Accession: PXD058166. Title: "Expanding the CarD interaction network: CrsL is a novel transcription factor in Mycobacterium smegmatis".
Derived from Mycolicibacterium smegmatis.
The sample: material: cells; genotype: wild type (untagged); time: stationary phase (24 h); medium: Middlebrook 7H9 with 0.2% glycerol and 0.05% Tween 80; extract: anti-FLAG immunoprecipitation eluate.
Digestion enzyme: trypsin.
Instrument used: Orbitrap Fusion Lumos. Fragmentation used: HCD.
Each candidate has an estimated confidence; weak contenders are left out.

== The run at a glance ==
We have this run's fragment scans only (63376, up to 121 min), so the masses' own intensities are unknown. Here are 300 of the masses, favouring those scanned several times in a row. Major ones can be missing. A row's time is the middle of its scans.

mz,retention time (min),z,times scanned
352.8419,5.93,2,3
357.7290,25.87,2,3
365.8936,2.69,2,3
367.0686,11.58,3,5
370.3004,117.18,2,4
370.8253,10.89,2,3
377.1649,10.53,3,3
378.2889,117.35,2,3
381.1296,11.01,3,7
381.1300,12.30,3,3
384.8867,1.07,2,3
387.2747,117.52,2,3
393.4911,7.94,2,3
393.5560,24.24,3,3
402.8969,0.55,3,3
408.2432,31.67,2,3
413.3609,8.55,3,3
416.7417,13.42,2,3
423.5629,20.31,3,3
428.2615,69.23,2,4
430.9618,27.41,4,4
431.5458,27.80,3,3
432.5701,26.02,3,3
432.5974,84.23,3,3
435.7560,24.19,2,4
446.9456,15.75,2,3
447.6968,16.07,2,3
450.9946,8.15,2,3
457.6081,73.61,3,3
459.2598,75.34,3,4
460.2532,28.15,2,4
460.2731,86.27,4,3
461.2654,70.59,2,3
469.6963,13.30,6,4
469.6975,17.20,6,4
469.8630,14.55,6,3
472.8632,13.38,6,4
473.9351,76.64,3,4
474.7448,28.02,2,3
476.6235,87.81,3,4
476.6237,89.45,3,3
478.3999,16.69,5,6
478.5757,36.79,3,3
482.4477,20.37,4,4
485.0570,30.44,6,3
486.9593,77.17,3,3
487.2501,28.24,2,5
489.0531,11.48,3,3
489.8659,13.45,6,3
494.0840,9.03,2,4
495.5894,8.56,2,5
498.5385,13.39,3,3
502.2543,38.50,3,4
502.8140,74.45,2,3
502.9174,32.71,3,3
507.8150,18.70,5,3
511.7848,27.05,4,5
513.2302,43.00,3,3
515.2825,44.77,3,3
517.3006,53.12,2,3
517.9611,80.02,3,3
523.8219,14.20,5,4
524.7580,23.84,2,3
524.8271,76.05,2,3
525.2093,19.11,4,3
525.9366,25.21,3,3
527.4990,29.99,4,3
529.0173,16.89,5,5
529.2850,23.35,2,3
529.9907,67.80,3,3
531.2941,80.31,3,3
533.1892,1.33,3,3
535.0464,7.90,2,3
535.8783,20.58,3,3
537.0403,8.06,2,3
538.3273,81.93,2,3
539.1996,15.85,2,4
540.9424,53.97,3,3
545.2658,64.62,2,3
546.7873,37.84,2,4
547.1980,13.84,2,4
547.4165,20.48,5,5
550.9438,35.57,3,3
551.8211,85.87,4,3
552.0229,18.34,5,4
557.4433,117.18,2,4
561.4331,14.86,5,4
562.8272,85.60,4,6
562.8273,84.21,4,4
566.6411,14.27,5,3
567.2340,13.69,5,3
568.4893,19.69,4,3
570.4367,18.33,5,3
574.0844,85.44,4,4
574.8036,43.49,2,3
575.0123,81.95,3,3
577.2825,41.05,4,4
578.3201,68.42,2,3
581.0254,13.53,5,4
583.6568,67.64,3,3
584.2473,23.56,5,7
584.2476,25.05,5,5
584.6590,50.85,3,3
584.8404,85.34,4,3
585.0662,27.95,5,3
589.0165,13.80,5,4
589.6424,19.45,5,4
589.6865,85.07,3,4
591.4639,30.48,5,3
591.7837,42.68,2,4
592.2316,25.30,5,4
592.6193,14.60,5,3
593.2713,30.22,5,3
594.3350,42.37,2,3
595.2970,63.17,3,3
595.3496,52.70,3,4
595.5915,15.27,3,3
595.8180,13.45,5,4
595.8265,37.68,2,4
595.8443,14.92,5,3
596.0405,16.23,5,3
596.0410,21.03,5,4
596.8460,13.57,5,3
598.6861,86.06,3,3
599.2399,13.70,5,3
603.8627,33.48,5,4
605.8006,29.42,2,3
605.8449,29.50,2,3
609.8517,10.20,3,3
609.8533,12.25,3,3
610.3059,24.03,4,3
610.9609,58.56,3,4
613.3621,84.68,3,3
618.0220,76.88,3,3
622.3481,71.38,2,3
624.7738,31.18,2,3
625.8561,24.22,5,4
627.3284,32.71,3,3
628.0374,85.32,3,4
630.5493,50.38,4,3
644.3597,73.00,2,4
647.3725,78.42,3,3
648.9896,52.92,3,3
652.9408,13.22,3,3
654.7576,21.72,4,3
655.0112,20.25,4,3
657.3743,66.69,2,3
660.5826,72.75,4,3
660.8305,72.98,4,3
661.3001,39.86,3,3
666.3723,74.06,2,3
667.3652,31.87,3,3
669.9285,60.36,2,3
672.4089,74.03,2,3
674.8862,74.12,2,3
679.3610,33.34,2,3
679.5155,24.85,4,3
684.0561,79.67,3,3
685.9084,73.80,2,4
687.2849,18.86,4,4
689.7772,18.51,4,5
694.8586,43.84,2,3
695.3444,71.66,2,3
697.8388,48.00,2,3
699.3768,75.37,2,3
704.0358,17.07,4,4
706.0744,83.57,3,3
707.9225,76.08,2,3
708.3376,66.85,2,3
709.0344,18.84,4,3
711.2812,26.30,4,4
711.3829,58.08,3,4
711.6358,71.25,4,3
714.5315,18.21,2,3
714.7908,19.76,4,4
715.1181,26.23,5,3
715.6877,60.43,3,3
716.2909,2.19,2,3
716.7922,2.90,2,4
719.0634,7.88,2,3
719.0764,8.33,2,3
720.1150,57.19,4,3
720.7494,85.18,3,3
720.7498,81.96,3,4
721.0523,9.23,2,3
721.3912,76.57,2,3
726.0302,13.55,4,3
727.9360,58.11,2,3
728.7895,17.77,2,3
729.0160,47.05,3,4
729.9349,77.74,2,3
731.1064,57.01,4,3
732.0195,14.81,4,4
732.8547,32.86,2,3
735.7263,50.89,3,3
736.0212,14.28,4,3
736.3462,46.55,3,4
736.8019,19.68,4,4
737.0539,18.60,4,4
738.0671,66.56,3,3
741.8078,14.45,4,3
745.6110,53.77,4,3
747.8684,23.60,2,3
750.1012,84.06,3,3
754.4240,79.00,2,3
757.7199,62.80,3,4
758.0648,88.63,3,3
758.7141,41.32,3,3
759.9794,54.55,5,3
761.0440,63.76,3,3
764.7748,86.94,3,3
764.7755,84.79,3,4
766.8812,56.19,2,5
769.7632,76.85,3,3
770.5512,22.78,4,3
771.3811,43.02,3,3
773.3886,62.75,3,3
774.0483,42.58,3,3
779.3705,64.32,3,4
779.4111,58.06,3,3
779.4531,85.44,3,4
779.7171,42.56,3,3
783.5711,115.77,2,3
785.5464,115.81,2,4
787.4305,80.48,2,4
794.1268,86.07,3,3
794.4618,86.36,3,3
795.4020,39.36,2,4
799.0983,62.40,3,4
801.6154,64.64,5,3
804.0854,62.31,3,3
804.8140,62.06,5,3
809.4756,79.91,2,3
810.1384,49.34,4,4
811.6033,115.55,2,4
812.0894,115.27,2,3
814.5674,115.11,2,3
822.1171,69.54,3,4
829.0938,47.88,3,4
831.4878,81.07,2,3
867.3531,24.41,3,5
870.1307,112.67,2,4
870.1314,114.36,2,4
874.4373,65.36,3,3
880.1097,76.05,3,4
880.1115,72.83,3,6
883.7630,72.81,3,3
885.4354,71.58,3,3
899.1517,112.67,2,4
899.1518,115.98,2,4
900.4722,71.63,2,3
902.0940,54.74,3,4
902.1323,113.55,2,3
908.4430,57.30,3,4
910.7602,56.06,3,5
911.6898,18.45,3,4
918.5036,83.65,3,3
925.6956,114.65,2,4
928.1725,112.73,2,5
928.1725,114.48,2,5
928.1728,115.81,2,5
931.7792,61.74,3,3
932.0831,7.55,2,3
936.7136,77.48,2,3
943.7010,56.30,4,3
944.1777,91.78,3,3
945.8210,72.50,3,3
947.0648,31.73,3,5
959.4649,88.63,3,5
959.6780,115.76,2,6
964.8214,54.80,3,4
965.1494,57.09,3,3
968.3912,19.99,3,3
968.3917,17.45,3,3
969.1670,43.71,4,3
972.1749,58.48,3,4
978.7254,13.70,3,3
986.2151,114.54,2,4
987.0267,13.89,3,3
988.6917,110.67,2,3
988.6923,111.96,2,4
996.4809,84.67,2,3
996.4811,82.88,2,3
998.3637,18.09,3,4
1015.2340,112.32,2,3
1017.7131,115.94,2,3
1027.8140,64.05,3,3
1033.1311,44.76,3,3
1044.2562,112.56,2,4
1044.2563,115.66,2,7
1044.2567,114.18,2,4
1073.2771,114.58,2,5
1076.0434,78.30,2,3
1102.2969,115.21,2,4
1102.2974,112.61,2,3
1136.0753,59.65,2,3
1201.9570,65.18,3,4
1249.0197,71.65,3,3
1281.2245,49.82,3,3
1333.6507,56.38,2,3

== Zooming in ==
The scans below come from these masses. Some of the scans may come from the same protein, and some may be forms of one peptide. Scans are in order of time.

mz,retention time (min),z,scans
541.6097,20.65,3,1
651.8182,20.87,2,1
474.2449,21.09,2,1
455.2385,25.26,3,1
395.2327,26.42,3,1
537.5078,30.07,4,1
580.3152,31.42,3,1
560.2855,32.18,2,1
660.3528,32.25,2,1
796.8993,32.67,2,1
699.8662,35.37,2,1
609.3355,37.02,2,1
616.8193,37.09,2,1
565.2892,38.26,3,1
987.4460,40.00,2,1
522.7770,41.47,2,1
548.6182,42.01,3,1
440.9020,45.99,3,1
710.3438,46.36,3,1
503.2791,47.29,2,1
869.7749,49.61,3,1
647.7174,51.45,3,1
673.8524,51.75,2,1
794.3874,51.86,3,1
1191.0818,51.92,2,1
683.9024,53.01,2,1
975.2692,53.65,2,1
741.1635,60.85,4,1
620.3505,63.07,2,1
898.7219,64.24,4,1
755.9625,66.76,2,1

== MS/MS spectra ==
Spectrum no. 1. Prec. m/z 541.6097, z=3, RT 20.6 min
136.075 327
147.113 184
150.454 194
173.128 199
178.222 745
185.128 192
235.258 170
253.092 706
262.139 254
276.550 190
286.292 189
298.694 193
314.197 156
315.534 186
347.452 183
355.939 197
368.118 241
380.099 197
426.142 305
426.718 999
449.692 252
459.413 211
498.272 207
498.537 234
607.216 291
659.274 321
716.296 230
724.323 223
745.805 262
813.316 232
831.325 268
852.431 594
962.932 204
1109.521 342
Annotated peaks: 498.272 = y4, 852.431 = y8, 426.718 = y8^2+, 1109.521 = y11, 173.128 = a2
Best match: VTEAIAADPAADHSVR
Match confidence: 0.60

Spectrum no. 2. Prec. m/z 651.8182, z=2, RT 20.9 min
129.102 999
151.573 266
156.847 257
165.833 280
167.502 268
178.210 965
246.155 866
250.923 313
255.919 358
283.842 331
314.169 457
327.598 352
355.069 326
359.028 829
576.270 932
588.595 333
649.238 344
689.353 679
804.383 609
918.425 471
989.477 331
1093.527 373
Annotated peaks: 246.155 = y2, 576.270 = y6, 689.353 = y7, 804.383 = y8, 918.425 = y9, 314.169 = b3
Best match: LAEANDLASGDAR
Match confidence: 0.99

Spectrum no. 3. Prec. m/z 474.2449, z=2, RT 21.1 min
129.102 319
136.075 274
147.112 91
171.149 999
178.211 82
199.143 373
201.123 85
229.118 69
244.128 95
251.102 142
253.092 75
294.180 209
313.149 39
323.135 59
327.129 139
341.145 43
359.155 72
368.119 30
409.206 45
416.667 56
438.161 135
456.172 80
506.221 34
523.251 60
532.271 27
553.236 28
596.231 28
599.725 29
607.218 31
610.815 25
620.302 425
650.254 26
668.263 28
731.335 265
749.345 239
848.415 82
Annotated peaks: 147.112 = y1, 294.180 = y2, 409.206 = y3, 523.251 = y4, 620.302 = y5, 749.345 = y6, 848.415 = y7, 199.143 = b2, 129.102 = y1-H2O, 506.221 = y4-NH3, 731.335 = y6-H2O, 171.149 = a2, 201.123 = int. VE-CO, 229.118 = int. VE, 323.135 = int. EPN-H2O, 327.129 = int. PND, 341.145 = int. EPN, 456.172 = int. EPND
Best match: VVEPNDFK
Match confidence: 0.99

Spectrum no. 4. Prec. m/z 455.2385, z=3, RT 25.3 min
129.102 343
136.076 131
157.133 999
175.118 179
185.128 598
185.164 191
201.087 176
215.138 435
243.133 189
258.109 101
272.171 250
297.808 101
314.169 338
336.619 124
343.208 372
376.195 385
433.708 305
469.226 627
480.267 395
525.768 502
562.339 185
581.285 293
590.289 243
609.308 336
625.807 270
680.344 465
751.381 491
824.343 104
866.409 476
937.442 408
Annotated peaks: 175.118 = y1, 272.171 = y2, 343.208 = y3, 480.267 = y4, 609.308 = y5, 680.344 = y6, 751.381 = y7, 376.195 = y7^2+, 866.409 = y8, 433.708 = y8^2+, 937.442 = y9, 469.226 = y9^2+, 525.768 = y10^2+, 590.289 = y11^2+, 625.807 = y12^2+, 185.128 = b2, 314.169 = b3, 581.285 = y11-H2O^2+, 157.133 = a2, 201.087 = int. AE, 215.138 = int. EL-CO, 243.133 = int. EL, 258.109 = int. ADA
Best match: LAELADAAEHAPR
Match confidence: 0.99

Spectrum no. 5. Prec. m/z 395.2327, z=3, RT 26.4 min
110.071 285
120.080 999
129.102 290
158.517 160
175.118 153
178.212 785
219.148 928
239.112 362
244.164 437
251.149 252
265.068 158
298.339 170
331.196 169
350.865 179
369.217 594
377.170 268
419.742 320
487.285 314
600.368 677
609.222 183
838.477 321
Annotated peaks: 244.164 = y2, 331.196 = y3, 487.285 = y5, 600.368 = y6, 369.217 = y7^2+, 838.477 = y8, 419.742 = y8^2+, 129.102 = y1-H2O, 219.148 = a2, 239.112 = int. TH, 251.149 = int. HL, 110.071 = imm. H, 120.080 = imm. F
Best match: VFVTHLGVSPK
Match confidence: 0.99

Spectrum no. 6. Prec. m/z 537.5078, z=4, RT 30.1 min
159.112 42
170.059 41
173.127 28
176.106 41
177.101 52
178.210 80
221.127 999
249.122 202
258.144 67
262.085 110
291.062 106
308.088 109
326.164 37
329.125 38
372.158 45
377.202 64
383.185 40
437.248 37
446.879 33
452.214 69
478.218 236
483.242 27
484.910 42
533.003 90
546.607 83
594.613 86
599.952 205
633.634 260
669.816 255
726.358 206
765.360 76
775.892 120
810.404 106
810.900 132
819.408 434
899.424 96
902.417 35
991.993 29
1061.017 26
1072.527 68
Annotated peaks: 377.202 = y3, 326.164 = y5^2+, 765.360 = y6, 383.185 = y6^2+, 902.417 = y7, 1072.527 = y9, 669.816 = y11^2+, 446.879 = y11^3+, 726.358 = y12^2+, 775.892 = y13^2+, 819.408 = y14^2+, 546.607 = y14^3+, 899.424 = y15^2+, 599.952 = y15^3+, 633.634 = y16^3+, 249.122 = b2, 258.144 = y2-H2O, 810.404 = y14-H2O^2+, 810.900 = y14-NH3^2+, 221.127 = a2, 533.003 = precursor-H2O^4+, 262.085 = int. TC(cam), 437.248 = int. SVLH
Best match: TFTC(cam)SVLHEGLHNHHTEK
Match confidence: 0.99

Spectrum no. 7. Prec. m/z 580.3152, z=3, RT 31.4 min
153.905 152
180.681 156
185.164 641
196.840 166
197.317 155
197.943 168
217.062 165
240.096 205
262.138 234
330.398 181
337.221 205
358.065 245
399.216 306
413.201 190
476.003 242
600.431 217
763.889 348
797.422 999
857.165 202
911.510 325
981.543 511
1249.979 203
Annotated peaks: 797.422 = y7, 399.216 = y7^2+, 981.543 = y9, 763.889 = y14^2+, 185.164 = a2
Best match: VIDDTTIAIPERPGNK
Match confidence: 0.60

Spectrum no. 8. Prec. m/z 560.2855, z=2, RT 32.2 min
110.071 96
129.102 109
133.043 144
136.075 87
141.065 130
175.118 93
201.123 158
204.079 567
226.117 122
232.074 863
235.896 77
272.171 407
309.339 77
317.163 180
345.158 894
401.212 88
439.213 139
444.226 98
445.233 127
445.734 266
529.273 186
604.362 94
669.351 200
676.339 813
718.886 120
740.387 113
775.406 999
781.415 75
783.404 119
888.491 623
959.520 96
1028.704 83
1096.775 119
Annotated peaks: 175.118 = y1, 272.171 = y2, 401.212 = y3, 529.273 = y4, 676.339 = y5, 775.406 = y6, 888.491 = y7, 959.520 = y8, 232.074 = b2, 345.158 = b3, 444.226 = b4, 133.043 = a1, 204.079 = a2, 317.163 = a3
Best match: C(cam)AIVFQEPR
Match confidence: 0.99

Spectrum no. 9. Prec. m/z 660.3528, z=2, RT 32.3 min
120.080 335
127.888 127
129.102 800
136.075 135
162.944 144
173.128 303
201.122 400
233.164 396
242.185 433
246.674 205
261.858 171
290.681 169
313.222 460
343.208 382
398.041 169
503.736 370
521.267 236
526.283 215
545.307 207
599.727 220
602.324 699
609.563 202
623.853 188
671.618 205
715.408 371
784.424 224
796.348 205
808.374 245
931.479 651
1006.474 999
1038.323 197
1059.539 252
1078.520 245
Annotated peaks: 343.208 = y3, 545.307 = y5, 602.324 = y6, 715.408 = y7, 931.479 = y9, 1059.539 = y10, 521.267 = y10-H2O^2+, 233.164 = a2, 120.080 = imm. F
Best match: LFQSELGTTPAR
Match confidence: 0.99

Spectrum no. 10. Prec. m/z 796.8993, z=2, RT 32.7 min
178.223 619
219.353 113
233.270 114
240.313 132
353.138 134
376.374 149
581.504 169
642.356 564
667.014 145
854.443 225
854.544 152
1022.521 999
Annotated peaks: 642.356 = y6, 854.443 = y8, 1022.521 = y10
Best match: VVENEPAPDPADLAR
Match confidence: 0.60

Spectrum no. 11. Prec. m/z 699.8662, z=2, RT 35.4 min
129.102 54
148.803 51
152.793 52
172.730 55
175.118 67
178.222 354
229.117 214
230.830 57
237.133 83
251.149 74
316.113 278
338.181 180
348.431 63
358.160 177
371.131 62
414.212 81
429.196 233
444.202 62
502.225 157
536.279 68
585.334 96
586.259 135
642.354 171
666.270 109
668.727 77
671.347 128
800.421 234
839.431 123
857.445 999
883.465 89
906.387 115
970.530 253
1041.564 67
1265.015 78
Annotated peaks: 175.118 = y1, 585.334 = y5, 642.354 = y6, 800.421 = y8, 857.445 = y9, 970.530 = y10, 1041.564 = y11, 229.117 = b2, 358.160 = b3, 429.196 = b4, 839.431 = y9-H2O, 316.113 = int. DEA
Best match: LDEALGGTGPLAER
Match confidence: 0.99

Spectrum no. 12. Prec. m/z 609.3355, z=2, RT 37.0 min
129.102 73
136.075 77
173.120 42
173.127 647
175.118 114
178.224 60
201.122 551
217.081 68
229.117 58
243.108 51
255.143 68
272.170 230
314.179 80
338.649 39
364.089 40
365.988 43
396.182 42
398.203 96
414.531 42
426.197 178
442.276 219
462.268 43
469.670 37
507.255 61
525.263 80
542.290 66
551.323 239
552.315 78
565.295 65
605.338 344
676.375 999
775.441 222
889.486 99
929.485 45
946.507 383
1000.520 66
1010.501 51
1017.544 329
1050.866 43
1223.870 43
Annotated peaks: 175.118 = y1, 272.170 = y2, 442.276 = y4, 605.338 = y5, 676.375 = y6, 775.441 = y7, 889.486 = y8, 1017.544 = y10, 201.122 = b2, 542.290 = b6, 255.143 = y2-NH3, 1000.520 = y10-NH3, 426.197 = b5-NH3, 525.263 = b6-NH3, 173.127 = a2, 243.108 = int. AGN, 136.075 = imm. Y
Best match: SLAGNVAYGLPR
Match confidence: 0.99

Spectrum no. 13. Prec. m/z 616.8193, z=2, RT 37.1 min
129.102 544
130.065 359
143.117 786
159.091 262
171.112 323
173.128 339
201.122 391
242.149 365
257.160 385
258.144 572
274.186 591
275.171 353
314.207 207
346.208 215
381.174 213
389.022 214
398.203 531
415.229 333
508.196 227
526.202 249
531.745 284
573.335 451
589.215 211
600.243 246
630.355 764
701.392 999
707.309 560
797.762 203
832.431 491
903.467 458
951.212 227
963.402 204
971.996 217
Annotated peaks: 274.186 = y2, 573.335 = y5, 630.355 = y6, 701.392 = y7, 832.431 = y8, 903.467 = y9, 201.122 = b2, 257.160 = y2-NH3, 173.128 = a2, 242.149 = int. AGL
Best match: ISEAMAGLADVR
Match confidence: 0.99

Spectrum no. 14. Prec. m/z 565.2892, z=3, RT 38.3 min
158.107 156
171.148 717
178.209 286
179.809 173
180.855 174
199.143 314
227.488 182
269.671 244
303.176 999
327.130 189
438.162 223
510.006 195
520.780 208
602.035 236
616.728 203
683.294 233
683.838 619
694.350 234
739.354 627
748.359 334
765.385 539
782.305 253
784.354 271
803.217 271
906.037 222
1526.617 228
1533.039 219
Annotated peaks: 303.176 = y2, 694.350 = y5, 765.385 = y6, 520.780 = y8^2+, 683.838 = y11^2+, 748.359 = y12^2+, 199.143 = b2, 739.354 = y12-H2O^2+, 784.354 = b7-NH3, 171.148 = a2, 327.130 = int. PND
Best match: VVEPNDFKAYIDQR
Match confidence: 0.90

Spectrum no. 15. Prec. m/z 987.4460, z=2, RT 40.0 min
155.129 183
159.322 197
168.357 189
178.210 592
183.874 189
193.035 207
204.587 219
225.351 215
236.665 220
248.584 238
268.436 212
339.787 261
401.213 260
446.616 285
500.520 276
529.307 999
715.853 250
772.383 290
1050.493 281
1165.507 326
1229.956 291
Annotated peaks: 529.307 = y4, 772.383 = y7, 1050.493 = y9, 1165.507 = y10
Best match: IAFADGSFDYDGADPERK
Match confidence: 0.60

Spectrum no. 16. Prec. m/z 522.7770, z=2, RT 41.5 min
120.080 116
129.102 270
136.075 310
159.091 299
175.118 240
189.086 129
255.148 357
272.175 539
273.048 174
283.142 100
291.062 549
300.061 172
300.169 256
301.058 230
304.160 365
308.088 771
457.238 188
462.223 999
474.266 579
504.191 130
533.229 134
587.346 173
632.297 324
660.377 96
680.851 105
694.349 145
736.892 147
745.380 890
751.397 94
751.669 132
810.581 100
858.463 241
Annotated peaks: 175.118 = y1, 304.160 = y2, 533.229 = y4, 632.297 = y5, 745.380 = y6, 858.463 = y7, 300.169 = b2, 272.175 = a2, 159.091 = imm. W
Best match: WLLVNDER
Match confidence: 0.99

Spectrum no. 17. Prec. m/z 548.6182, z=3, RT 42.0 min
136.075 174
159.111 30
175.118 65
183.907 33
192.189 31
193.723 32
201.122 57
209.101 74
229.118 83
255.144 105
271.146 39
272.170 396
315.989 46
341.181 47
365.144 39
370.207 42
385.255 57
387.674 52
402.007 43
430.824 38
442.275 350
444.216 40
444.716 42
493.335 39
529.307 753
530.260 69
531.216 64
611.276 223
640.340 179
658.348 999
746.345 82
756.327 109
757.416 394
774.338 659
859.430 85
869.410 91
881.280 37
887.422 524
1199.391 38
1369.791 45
Annotated peaks: 175.118 = y1, 272.170 = y2, 385.255 = y3, 442.275 = y4, 255.144 = y2-NH3
Best match: TGVDGLDGTRETGLPR
Match confidence: 0.50

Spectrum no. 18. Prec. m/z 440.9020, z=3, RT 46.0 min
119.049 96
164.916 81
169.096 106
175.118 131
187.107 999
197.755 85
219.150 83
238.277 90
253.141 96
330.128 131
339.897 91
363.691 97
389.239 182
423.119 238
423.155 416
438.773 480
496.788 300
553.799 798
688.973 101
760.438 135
Annotated peaks: 175.118 = y1, 389.239 = y6^2+, 438.773 = y7^2+, 553.799 = y9^2+, 330.128 = b3, 760.438 = y6-NH3, 187.107 = a2
Best match: DVDDVVAYLRR
Match confidence: 0.95

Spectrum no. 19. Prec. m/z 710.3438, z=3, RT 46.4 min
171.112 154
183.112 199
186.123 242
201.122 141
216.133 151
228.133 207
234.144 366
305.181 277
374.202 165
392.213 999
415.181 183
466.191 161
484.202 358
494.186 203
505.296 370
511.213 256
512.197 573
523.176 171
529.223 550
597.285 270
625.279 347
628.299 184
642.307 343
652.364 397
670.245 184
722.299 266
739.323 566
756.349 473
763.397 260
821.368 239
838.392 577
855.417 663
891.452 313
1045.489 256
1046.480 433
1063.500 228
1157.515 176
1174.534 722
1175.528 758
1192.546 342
Annotated peaks: none
Best match: no peptide assigned

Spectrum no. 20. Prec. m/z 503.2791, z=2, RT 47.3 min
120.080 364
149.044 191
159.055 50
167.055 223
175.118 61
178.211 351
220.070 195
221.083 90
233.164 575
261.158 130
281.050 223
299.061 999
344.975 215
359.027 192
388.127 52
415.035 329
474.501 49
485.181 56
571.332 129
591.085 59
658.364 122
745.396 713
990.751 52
Annotated peaks: 175.118 = y1, 571.332 = y4, 658.364 = y5, 745.396 = y6, 261.158 = b2, 233.164 = a2, 120.080 = imm. F
Best match: FLSSPLWR
Match confidence: 0.98

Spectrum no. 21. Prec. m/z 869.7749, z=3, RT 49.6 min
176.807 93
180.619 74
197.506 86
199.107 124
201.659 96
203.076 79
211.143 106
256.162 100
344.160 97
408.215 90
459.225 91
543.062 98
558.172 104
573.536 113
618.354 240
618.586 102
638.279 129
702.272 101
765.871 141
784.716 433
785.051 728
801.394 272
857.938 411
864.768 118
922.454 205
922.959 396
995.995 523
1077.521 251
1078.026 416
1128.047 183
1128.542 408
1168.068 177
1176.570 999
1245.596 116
Annotated peaks: 618.354 = y6, 1245.596 = y12, 765.871 = y14^2+, 801.394 = y15^2+, 857.938 = y16^2+, 922.454 = y17^2+, 995.995 = y18^2+, 1077.521 = y19^2+, 1128.047 = y20^2+, 1176.570 = y21^2+, 784.716 = y21^3+, 256.162 = b3, 1168.068 = y21-NH3^2+, 199.107 = int. PT, 211.143 = int. LP, 638.279 = int. PTYFE, 785.051 = y21^3+ M+1, 922.959 = y17^2+ M+1, 1078.026 = y19^2+ M+1, 1128.542 = y20^2+ M+1
Best match: AALPTYFEIAERPEAQSDVGSLSR
Match confidence: 0.90

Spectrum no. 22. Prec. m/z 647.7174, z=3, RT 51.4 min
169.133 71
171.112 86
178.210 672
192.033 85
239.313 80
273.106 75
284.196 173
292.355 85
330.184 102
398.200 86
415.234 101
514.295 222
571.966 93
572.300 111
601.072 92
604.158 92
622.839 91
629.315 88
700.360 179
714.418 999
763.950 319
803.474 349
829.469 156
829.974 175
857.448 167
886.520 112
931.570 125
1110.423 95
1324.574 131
Annotated peaks: 803.474 = y7, 931.570 = y8, 714.418 = y14^2+, 763.950 = y15^2+, 829.469 = y16^2+, 171.112 = b2, 284.196 = b3, 415.234 = b4, 514.295 = b5, 398.200 = int. PTAGA, 829.974 = y16^2+ M+1
Best match: VAIMVPTAGAVKPVTFLAR
Match confidence: 0.90

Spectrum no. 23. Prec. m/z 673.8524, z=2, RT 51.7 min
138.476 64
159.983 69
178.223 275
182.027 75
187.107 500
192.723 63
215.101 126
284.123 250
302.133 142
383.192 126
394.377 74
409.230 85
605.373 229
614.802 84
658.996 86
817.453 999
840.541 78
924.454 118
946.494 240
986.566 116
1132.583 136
Annotated peaks: 605.373 = y5, 817.453 = y7, 409.230 = y7^2+, 946.494 = y8, 1132.583 = y10, 215.101 = b2, 302.133 = b3, 284.123 = b3-H2O, 383.192 = b4-H2O, 187.107 = a2
Best match: DVSVEPDAIFVR
Match confidence: 0.90

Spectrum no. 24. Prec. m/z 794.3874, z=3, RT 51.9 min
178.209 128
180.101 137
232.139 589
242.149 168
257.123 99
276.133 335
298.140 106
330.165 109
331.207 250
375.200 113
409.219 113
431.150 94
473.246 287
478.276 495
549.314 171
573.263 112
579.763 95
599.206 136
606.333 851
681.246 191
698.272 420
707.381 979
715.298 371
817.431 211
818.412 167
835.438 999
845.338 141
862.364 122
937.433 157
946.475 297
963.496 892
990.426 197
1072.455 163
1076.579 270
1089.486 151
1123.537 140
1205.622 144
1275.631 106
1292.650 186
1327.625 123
Annotated peaks: 232.139 = y2, 331.207 = y3, 478.276 = y4, 549.314 = y5, 606.333 = y6, 707.381 = y7, 835.438 = y8, 963.496 = y9, 1076.579 = y10, 1205.622 = y11, 1292.650 = y12, 715.298 = b7, 862.364 = b8, 990.426 = b9, 1089.486 = b10, 817.431 = y8-H2O, 818.412 = y8-NH3, 409.219 = y8-H2O^2+, 946.475 = y9-NH3, 473.246 = y9-H2O^2+, 1275.631 = y12-NH3, 599.206 = b6-NH3, 698.272 = b7-NH3, 845.338 = b8-NH3, 1072.455 = b10-NH3, 242.149 = int. IQ, 257.123 = int. QQ, 276.133 = int. FQ, 330.165 = int. SEI, 375.200 = int. VFQ, 431.150 = int. NNSD
Best match: ANNSDNVFQVSEIQQTGAFVGR
Match confidence: 0.99

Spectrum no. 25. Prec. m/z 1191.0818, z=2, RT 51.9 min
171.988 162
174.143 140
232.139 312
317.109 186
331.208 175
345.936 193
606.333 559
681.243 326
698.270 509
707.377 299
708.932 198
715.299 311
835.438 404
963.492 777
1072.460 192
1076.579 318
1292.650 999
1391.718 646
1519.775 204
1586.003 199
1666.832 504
Same neutral mass as scan 24, at another charge and at about the same time. The peaks in common include scan 24's y2, y3, y6, y7, y8, y9, y10 and y12.
Annotated peaks: 232.139 = y2, 331.208 = y3, 606.333 = y6, 707.377 = y7, 835.438 = y8, 963.492 = y9, 1076.579 = y10, 1292.650 = y12, 1391.718 = y13, 1519.775 = y14, 1666.832 = y15, 715.299 = b7, 698.270 = b7-NH3, 1072.460 = b10-NH3, 317.109 = int. NSD
Best match: ANNSDNVFQVSEIQQTGAFVGR
Match confidence: 0.99

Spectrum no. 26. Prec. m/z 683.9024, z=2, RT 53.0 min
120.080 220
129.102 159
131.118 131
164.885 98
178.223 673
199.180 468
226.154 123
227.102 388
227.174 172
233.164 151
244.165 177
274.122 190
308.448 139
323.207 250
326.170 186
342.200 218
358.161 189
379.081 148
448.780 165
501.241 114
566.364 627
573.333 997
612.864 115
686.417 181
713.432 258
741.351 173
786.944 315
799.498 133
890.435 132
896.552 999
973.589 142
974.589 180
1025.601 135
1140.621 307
Annotated peaks: 573.333 = y5, 686.417 = y6, 799.498 = y7, 896.552 = y8, 448.780 = y8^2+, 1025.601 = y9, 1140.621 = y10, 227.174 = b2, 342.200 = b3, 199.180 = a2, 227.102 = int. EP, 358.161 = int. LDE
Best match: LLDEPLIPSTLR
Match confidence: 0.99

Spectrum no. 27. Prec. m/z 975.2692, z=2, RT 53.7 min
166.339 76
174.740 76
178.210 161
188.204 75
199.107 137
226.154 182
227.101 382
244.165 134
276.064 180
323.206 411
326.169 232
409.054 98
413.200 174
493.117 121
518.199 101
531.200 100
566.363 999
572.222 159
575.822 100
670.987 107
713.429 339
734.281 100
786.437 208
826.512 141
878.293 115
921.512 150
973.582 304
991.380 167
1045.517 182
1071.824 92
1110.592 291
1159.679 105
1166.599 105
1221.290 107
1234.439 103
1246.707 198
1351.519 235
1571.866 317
Annotated peaks: none
Best match: unknown
Several fragments fit a peptide of similar m/z: DC(cam)GC(cam)KPC(cam)IC(cam)TVPEVSSVFIFPPKPK (3+), giving 244.165 = y2, 276.064 = b2, 493.117 = b4, 566.363 = y5, 713.429 = y6, 878.293 = b7, 973.582 = y8, 991.380 = b8, 1351.519 = b11

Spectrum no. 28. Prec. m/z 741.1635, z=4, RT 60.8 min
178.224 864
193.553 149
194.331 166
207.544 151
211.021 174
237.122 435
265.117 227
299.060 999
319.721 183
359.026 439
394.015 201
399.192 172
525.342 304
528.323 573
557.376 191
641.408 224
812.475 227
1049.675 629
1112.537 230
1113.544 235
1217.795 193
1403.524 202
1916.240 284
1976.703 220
Annotated peaks: 528.323 = y5, 641.408 = y6, 1049.675 = y10, 525.342 = y10^2+, 812.475 = y16^2+, 265.117 = b2, 237.122 = a2
Best match: TYLNFDKIETLGTSSEIPVLVLPAGKR
Match confidence: 0.60

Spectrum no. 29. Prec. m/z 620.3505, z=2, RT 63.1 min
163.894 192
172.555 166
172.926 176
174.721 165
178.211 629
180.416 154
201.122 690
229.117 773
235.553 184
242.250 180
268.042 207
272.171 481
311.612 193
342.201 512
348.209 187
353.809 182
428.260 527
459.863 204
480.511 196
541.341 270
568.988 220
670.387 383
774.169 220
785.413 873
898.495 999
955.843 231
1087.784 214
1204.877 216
Annotated peaks: 272.171 = y2, 428.260 = y4, 541.341 = y5, 670.387 = y6, 785.413 = y7, 898.495 = y8, 229.117 = b2, 342.201 = b3, 201.122 = a2
Best match: DLLLDELGVPR
Match confidence: 0.99

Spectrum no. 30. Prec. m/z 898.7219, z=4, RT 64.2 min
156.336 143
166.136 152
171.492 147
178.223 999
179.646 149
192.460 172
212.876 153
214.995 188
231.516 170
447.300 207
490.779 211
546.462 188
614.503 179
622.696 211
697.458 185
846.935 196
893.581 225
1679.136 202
Annotated peaks: 697.458 = y7, 893.581 = y9, 447.300 = y9^2+
Best match: GMTPEDRTYLNFDKIETLGTSSEIPVLVLPAGK
Match confidence: 0.60

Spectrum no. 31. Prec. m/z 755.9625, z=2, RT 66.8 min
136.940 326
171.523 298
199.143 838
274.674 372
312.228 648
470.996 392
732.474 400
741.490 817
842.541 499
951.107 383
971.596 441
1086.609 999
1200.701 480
Annotated peaks: 741.490 = y7, 842.541 = y8, 971.596 = y9, 1086.609 = y10, 199.143 = b2, 312.228 = b3
Best match: VVLLDETGAVLLLR
Match confidence: 0.90

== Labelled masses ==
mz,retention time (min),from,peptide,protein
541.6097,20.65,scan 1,VTEAIAADPAADHSVR (uncertain),"Transcriptional regulator, AraC family with amidase-like domain protein (I7FEJ3), if the peptide is right"
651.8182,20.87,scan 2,LAEANDLASGDAR,NUDIX hydrolase (I7G7W3)
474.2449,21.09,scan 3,VVEPNDFK,ctaC
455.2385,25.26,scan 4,LAELADAAEHAPR,NUDIX hydrolase (I7G7W3)
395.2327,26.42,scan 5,VFVTHLGVSPK,"Transcriptional regulator, AraC family with amidase-like domain protein (I7FEJ3)"
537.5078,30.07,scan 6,TFTC(cam)SVLHEGLHNHHTEK,-
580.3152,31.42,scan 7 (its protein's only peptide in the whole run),VIDDTTIAIPERPGNK (uncertain),"Phosphohydrolase (A0QRB9), if the peptide is right (rests on one peptide)"
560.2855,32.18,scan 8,C(cam)AIVFQEPR,ABC transporter ATP-binding protein (I7FWK9)
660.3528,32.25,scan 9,LFQSELGTTPAR,"Transcriptional regulator, AraC family with amidase-like domain protein (I7FEJ3)"
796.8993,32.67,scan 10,VVENEPAPDPADLAR (uncertain),"CalR9 protein (I7GDS5), if the peptide is right"
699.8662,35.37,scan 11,LDEALGGTGPLAER,CalR9 protein (I7GDS5)
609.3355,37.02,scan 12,SLAGNVAYGLPR,ABC transporter ATP-binding protein (I7FWK9)
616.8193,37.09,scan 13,ISEAMAGLADVR,CalR9 protein (I7GDS5)
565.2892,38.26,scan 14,VVEPNDFKAYIDQR,ctaC
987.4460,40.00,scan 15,IAFADGSFDYDGADPERK (uncertain),"ctaC, if the peptide is right"
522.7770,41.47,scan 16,WLLVNDER,CalR9 protein (I7GDS5)
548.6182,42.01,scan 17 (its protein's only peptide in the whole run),TGVDGLDGTRETGLPR (only a guess),"DNA polymerase III, epsilon subunit (A0R047), if the peptide is right (rests on one peptide)"
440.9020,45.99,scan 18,DVDDVVAYLRR,CalR9 protein (I7GDS5)
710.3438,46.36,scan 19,unassigned,-
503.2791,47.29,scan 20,FLSSPLWR,CalR9 protein (I7GDS5)
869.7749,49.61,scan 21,AALPTYFEIAERPEAQSDVGSLSR,NUDIX hydrolase (I7G7W3)
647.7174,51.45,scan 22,VAIMVPTAGAVKPVTFLAR,Methyltransferase type 11 (I7FVJ1)
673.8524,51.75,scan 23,DVSVEPDAIFVR,"Transcriptional regulator, AraC family with amidase-like domain protein (I7FEJ3)"
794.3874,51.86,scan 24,ANNSDNVFQVSEIQQTGAFVGR,ctaC
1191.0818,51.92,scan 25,ANNSDNVFQVSEIQQTGAFVGR,ctaC
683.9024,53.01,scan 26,LLDEPLIPSTLR,CalR9 protein (I7GDS5)
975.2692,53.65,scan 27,unassigned,-
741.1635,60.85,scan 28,TYLNFDKIETLGTSSEIPVLVLPAGKR (uncertain),"ctaC, if the peptide is right"
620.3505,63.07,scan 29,DLLLDELGVPR,ABC transporter ATP-binding protein (I7FWK9)
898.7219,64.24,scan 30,GMTPEDRTYLNFDKIETLGTSSEIPVLVLPAGK (uncertain),"ctaC, if the peptide is right"
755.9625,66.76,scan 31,VVLLDETGAVLLLR,NUDIX hydrolase (I7G7W3)

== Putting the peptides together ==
- Scans 2, 4, 21 and 31: 4 peptides of NUDIX hydrolase (MSMEI_2862, I7G7W3). These scans cover residues 73-85, 154-177, 183-196 and 324-336 of its 351 residues.
- Scans 3, 14, 24 and 25: 3 peptides of cytochrome-c oxidase (ctaC, I7GD63). These scans cover residues 251-272 and 290-303 of its 341 residues. Scans 15, 28 and 30 may belong here too.
- Scans 5, 9 and 23: 3 peptides of Transcriptional regulator, AraC family with amidase-like domain protein (MSMEI_3407, I7FEJ3). These scans cover residues 173-184, 282-293 and 331-341 of its 353 residues. Scan 1 may belong here too.
- Scans 8, 12 and 29: 3 peptides of ABC transporter ATP-binding protein (MSMEI_0536, I7FWK9). These scans cover residues 81-89, 95-106 and 244-254 of its 260 residues.
- Scans 11, 13, 16, 18, 20 and 26: 6 peptides of CalR9 protein (MSMEI_5112, I7GDS5). These scans cover residues 211-224, 387-398, 411-429, 436-443 and 476-487 of its 496 residues. Scan 10 may belong here too.